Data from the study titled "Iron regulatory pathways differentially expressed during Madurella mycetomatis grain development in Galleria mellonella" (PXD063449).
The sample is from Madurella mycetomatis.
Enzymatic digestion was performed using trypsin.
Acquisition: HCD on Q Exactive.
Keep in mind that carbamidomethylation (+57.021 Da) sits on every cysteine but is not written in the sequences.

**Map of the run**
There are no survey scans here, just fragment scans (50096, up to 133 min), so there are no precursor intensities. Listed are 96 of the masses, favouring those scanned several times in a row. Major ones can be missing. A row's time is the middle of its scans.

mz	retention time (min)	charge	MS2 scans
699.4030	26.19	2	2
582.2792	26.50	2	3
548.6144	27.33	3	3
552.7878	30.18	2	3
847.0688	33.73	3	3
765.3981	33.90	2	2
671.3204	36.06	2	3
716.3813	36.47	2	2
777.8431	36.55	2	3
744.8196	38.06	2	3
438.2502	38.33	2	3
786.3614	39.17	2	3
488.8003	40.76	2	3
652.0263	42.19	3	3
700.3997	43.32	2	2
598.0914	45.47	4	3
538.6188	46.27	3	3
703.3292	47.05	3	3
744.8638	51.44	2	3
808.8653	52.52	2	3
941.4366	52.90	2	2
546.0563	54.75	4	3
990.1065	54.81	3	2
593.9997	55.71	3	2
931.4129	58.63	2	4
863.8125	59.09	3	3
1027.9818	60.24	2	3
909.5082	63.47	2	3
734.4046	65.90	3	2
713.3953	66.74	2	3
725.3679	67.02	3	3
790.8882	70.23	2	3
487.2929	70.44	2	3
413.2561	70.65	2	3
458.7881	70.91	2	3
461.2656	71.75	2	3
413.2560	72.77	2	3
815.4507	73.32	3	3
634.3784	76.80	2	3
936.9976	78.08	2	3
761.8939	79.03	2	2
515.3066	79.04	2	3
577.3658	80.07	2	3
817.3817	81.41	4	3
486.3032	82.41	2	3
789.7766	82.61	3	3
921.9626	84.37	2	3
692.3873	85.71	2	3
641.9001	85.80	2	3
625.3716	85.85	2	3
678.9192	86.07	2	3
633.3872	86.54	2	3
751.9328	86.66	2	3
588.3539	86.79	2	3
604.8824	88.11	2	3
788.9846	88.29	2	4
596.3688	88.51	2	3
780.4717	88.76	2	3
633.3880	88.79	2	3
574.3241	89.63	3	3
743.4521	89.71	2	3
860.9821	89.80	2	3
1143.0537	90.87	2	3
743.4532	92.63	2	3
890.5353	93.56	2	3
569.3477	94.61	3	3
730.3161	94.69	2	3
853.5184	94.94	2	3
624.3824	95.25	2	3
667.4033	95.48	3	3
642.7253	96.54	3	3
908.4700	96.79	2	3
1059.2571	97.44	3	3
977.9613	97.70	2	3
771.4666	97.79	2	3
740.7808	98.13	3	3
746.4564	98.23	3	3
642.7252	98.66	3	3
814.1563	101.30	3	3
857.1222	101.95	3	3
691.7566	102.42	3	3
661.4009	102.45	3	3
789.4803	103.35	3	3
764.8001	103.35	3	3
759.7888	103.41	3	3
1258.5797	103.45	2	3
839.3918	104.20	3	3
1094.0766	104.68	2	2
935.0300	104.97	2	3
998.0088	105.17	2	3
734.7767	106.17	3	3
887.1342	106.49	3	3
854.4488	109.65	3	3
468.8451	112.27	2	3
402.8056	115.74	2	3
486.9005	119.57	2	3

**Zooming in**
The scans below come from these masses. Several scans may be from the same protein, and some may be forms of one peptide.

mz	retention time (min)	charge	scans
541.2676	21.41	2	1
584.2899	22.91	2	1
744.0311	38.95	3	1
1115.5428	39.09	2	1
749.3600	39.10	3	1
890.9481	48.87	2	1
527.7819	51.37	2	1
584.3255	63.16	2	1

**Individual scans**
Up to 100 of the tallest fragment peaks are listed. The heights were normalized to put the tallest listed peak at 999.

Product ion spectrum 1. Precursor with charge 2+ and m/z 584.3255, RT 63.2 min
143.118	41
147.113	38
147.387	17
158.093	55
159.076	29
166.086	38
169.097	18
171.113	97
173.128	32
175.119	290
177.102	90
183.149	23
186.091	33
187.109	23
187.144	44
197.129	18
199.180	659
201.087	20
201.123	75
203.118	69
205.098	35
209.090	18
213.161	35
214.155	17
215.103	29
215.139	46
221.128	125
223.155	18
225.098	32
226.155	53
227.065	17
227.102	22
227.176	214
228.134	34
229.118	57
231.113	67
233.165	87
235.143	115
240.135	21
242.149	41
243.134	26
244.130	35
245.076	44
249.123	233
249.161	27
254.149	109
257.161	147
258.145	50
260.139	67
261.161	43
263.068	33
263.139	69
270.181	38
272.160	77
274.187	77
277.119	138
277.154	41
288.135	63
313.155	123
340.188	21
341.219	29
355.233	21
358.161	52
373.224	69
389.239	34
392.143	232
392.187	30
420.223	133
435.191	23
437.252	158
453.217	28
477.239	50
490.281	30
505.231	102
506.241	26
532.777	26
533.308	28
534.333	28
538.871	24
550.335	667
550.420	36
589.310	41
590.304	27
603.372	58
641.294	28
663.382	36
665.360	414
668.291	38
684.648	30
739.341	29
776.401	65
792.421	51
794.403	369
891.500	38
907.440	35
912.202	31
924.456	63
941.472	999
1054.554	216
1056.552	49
Explained peaks:
  941.472 y7
  550.335 y4
  199.180 a2
  665.360 y5
  794.403 y6
  175.119 y1
  249.123 internal FE-CO
  392.143 internal FED
  1054.554 y8
  227.176 b2
  437.252 y3
  257.161 y2-NH3
  277.119 internal FE
  420.223 y3-NH3
  235.143 internal YV-CO
  505.231 internal LFED
  233.165 internal LF-CO
  274.187 y2
  201.123 internal DI-CO
  263.139 internal YV
  776.401 y6-H2O
  229.118 internal DI
  158.093 y1-NH3
  358.161 internal EDI
  245.076 internal ED
  261.161 internal LF
  277.154 internal IY
  533.308 y4-NH3
  249.161 internal IY-CO
  227.065 internal ED-H2O
Call: ILFEDIYVR (confident)
Protein: Pyruvate dehydrogenase E1 component subunit alpha (MMYC01_201181, A0A175WGA1)

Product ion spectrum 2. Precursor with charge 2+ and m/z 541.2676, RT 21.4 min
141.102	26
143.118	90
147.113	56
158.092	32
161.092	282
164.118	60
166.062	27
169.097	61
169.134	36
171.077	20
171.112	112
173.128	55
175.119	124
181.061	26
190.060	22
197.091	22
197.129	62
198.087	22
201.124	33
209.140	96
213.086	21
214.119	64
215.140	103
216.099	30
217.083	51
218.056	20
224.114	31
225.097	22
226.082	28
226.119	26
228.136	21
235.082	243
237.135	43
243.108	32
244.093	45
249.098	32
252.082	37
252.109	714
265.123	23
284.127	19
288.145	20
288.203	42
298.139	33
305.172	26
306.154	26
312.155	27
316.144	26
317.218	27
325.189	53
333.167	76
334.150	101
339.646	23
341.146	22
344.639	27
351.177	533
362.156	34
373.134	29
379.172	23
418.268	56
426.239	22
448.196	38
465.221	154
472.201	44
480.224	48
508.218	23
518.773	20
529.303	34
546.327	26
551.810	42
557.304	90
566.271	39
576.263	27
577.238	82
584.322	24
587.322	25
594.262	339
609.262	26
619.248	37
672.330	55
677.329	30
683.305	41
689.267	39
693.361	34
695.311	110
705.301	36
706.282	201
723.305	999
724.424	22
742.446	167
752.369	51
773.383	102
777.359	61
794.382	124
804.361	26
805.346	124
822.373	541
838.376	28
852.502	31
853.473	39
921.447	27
Explained peaks:
  723.305 b6
  252.109 b2
  822.373 b7
  351.177 b3
  594.262 b5
  161.092 y2
  235.082 b2-NH3
  706.282 b6-NH3
  465.221 b4
  805.346 b7-NH3
  794.382 a7
  171.112 internal VA
  695.311 a6
  334.150 b3-NH3
  209.140 internal HV-CO
  143.118 internal VA-CO
  577.238 b5-NH3
  333.167 b3-H2O
  214.119 internal VN
  244.093 internal NE
  472.201 internal VNEE
  237.135 internal HV
  566.271 a5
  448.196 b4-NH3
  705.301 b6-H2O
  362.156 b6²⁺
  224.114 a2
  216.099 internal NE-CO
  373.134 internal NEE
  226.082 internal NE-H2O
  921.447 b8
  804.361 b7-H2O
Call: NHVNEEVVAA (confident)
Protein: Pyruvate dehydrogenase E1 component subunit alpha (MMYC01_201181, A0A175WGA1)

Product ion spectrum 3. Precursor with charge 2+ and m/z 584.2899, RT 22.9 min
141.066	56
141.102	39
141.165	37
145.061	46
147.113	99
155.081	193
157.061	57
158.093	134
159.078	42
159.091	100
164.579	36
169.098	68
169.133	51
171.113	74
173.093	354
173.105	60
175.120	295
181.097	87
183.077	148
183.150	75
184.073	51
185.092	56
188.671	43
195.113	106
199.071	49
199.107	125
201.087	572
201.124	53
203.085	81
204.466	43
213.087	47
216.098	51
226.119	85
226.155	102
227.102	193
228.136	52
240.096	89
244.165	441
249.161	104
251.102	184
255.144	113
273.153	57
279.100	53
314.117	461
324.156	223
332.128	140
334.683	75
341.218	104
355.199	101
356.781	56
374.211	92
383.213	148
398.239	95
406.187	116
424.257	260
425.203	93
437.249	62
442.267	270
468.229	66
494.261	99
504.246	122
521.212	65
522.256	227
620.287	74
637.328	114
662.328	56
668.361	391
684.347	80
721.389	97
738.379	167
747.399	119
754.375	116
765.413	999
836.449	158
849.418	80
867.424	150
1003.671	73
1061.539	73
Explained peaks:
  765.413 y7
  201.087 b2
  314.117 b3-H2O
  244.165 y2
  668.361 y6
  173.093 a2
  442.267 y4
  424.257 y4-H2O
  522.256 internal PPEPT
  324.156 internal PPE
  227.102 internal PE
  836.449 y8
  383.213 y7²⁺
  183.077 b2-H2O
  332.128 b3
  199.107 internal PT
  747.399 y7-H2O
  195.113 internal PP
  226.155 y2-H2O
  147.113 y1
  425.203 internal PEPT
  181.097 internal PT-H2O
  203.085 internal AM
  334.683 y6²⁺
  171.113 internal PT-CO
  169.098 internal AP
  141.102 internal AP-CO
Call: EAMAPPEPTPK (confident)
Protein: Pyruvate dehydrogenase E1 component subunit alpha (MMYC01_201181, A0A175WGA1)

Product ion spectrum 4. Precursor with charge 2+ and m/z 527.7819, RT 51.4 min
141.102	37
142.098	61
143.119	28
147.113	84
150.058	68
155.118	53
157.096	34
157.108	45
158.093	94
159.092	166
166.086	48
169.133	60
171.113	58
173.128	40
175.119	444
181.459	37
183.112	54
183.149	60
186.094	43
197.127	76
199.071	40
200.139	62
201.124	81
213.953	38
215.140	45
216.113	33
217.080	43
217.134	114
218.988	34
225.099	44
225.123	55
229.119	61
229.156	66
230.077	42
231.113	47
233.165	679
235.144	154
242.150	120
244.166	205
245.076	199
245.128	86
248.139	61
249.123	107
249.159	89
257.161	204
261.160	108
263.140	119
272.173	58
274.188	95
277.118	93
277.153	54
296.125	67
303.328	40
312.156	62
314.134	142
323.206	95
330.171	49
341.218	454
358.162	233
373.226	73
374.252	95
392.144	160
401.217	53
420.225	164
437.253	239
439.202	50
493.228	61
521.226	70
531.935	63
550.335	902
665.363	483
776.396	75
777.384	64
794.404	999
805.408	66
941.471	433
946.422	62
Relative to scan 1, the neutral mass is about 113.09 Da lighter. Recurring here: scan 1's y1, y2, y3, y4, y5, y6 and y7.
Explained peaks:
  794.404 y6
  550.335 y4
  233.165 a2
  665.363 y5
  175.119 y1
  941.471 y7
  437.253 y3
  358.162 internal EDI
  257.161 y2-NH3
  245.076 internal ED
  420.225 y3-NH3
  392.144 internal FED
  235.144 internal YV-CO
  263.140 internal YV
  261.160 b2
  249.123 internal FE-CO
  274.188 y2
  158.093 y1-NH3
  277.118 internal FE
  249.159 internal IY-CO
  201.124 internal DI-CO
  776.396 y6-H2O
  521.226 internal EDIY
  777.384 y6-NH3
  229.119 internal DI
  277.153 internal IY
  157.108 y1-H2O
  217.080 internal ED-CO
Call: LFEDIYVR (confident)
Protein: Pyruvate dehydrogenase E1 component subunit alpha (MMYC01_201181, A0A175WGA1)

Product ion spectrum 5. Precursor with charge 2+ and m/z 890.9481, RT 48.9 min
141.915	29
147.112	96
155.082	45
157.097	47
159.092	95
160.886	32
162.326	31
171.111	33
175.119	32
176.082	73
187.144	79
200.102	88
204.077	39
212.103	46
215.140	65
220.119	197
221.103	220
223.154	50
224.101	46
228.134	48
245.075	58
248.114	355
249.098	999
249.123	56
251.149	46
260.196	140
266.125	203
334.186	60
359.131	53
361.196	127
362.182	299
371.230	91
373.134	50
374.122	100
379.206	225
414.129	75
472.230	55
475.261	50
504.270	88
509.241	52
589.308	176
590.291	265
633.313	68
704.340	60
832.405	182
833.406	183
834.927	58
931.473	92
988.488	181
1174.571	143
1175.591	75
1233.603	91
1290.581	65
Explained peaks:
  249.098 b2-NH3
  248.114 b2-H2O
  362.182 b3-NH3
  590.291 b5-NH3
  379.206 b3
  266.125 b2
  833.406 y7 iso1
  832.405 y7
  988.488 y9
  589.308 b5-H2O
  1174.571 y10
  260.196 y2
  361.196 b3-H2O
  374.122 internal EDE
  147.112 y1
  159.092 W immonium
  931.473 y8
  371.230 y3-H2O
  504.270 y4
  200.102 internal AQ
  633.313 y5
  245.075 internal ED
  475.261 b4-NH3
  373.134 internal QED
  223.154 internal HI-CO
  228.134 internal GVA
  157.097 internal GV
  251.149 internal HI
  171.111 internal VA
Call: QHILDWGVAQEDELK (confident)
Protein: Pyruvate dehydrogenase E1 component subunit alpha (MMYC01_201181, A0A175WGA1)

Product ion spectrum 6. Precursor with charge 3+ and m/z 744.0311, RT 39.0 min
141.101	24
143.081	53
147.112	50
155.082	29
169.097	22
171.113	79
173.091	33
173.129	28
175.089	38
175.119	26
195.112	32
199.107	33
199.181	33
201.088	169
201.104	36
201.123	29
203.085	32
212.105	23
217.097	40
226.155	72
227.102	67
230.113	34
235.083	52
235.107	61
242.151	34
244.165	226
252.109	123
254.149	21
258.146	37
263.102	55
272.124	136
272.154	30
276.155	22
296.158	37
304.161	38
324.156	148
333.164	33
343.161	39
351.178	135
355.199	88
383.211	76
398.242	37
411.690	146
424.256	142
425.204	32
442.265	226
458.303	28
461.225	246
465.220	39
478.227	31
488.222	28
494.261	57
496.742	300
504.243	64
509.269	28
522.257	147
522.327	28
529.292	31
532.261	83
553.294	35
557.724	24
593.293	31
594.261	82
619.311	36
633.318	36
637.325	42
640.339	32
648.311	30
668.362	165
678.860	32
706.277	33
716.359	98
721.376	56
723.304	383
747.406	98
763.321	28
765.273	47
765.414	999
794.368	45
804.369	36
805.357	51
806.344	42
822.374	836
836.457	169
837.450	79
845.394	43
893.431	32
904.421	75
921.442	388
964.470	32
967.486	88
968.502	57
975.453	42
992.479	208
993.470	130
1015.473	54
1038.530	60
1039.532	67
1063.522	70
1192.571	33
Relative to scan 3, this peptide measures about 1062.51 Da heavier. The peaks in common include scan 3's y1, y2, y4, y6, y7, y7²⁺ and y8.
Explained peaks:
  765.414 y7
  822.374 b7
  921.442 b8
  723.304 b6
  496.742 b9²⁺
  461.225 b8²⁺
  442.265 y4
  244.165 y2
  992.479 b9
  201.088 internal AE
  836.457 y8
  668.362 y6
  324.156 internal PPE
  522.257 internal PPEPT
  411.690 b7²⁺
  424.256 y4-H2O
  272.124 internal AAE
  351.178 b3
  252.109 b2
  747.406 y7-H2O
  967.486 y9
  532.261 b10²⁺
  594.261 b5
  171.113 internal VA
  383.211 y7²⁺
  904.421 b8-NH3
  226.155 y2-H2O
  1063.522 b10
  227.102 internal PE
  1039.532 y10 iso1
  1038.530 y10
  143.081 internal AA
  235.083 b2-NH3
  147.112 y1
  975.453 b9-NH3
  343.161 internal VNE
  465.220 b4
  175.089 internal AM-CO
  296.158 internal PTP
  804.369 b7-H2O
  619.311 internal PPEPTP
  553.294 y5-H2O
  242.151 internal VAA
  706.277 b6-NH3
  199.107 internal PT
  173.091 internal AE-CO
  333.164 b3-H2O
  203.085 internal AM
  425.204 internal PEPT
  195.112 internal PP
  141.101 internal AP-CO
  169.097 internal AP
Call: NHVNEEVVAAEAMAPPEPTPK (confident)
Protein: Pyruvate dehydrogenase E1 component subunit alpha (MMYC01_201181, A0A175WGA1)

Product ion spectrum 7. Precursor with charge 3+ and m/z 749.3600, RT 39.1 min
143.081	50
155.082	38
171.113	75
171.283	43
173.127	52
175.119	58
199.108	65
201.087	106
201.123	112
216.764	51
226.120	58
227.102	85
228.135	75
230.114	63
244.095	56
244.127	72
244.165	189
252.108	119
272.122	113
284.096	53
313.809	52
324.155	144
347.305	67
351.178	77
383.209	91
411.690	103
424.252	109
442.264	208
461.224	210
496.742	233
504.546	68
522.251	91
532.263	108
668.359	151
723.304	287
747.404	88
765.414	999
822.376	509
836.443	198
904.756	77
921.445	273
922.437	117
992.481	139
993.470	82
Compared with scan 6, the neutral mass is about 15.99 Da heavier. Shared peaks include scan 6's b9²⁺, b10²⁺, y2, y4, y6, y7, y7²⁺ and y8.
Explained peaks:
  765.414 y7
  822.376 b7
  723.304 b6
  921.445 b8
  496.742 b9²⁺
  461.224 b8²⁺
  442.264 y4
  836.443 y8
  244.165 y2
  668.359 y6
  324.155 internal PPE
  992.481 b9
  252.108 b2
  272.122 internal AAE
  424.252 y4-H2O
  532.263 b10²⁺
  201.087 internal AE
  411.690 b7²⁺
  383.209 y7²⁺
  522.251 internal PPEPT
  747.404 y7-H2O
  227.102 internal PE
  351.178 b3
  171.113 internal VA
  199.108 internal PT
  244.095 internal NE
  143.081 internal AA
Call: NHVNEEVVAAEAM[Oxidation]APPEPTPK (confident)
Protein: Pyruvate dehydrogenase E1 component subunit alpha (MMYC01_201181, A0A175WGA1)

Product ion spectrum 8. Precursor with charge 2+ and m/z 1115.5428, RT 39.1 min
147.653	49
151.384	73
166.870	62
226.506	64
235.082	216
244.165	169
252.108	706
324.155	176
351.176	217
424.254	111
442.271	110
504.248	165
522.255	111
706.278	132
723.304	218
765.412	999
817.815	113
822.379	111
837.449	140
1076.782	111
Same neutral mass as scan 6, at another charge and at about the same time. Shared peaks include that scan's b2, b3, b6, b7, y2 and y7.
Explained peaks:
  765.412 y7
  252.108 b2
  723.304 b6
  351.176 b3
  235.082 b2-NH3
  324.155 internal PPE
  244.165 y2
  706.278 b6-NH3
  424.254 y4-H2O
  522.255 internal PPEPT
  822.379 b7
Call: NHVNEEVVAAEAMAPPEPTPK (probable)
Protein: Pyruvate dehydrogenase E1 component subunit alpha (MMYC01_201181, A0A175WGA1)

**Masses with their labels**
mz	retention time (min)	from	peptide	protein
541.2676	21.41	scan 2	NHVNEEVVAA	Pyruvate dehydrogenase E1 component subunit alpha (A0A175WGA1)
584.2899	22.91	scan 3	EAMAPPEPTPK	Pyruvate dehydrogenase E1 component subunit alpha (A0A175WGA1)
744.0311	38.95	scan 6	NHVNEEVVAAEAMAPPEPTPK	Pyruvate dehydrogenase E1 component subunit alpha (A0A175WGA1)
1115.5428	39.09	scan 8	NHVNEEVVAAEAMAPPEPTPK	Pyruvate dehydrogenase E1 component subunit alpha (A0A175WGA1)
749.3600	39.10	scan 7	NHVNEEVVAAEAM[Oxidation]APPEPTPK	Pyruvate dehydrogenase E1 component subunit alpha (A0A175WGA1)
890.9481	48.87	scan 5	QHILDWGVAQEDELK	Pyruvate dehydrogenase E1 component subunit alpha (A0A175WGA1)
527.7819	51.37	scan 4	LFEDIYVR	Pyruvate dehydrogenase E1 component subunit alpha (A0A175WGA1)
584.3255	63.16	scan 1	ILFEDIYVR	Pyruvate dehydrogenase E1 component subunit alpha (A0A175WGA1)

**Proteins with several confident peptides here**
- Scans 1, 2, 3, 4, 5, 6, 7 and 8: 6 peptides of Pyruvate dehydrogenase E1 component subunit alpha (MMYC01_201181, A0A175WGA1). These scans cover residues 342-356 and 364-393 of its 412 residues.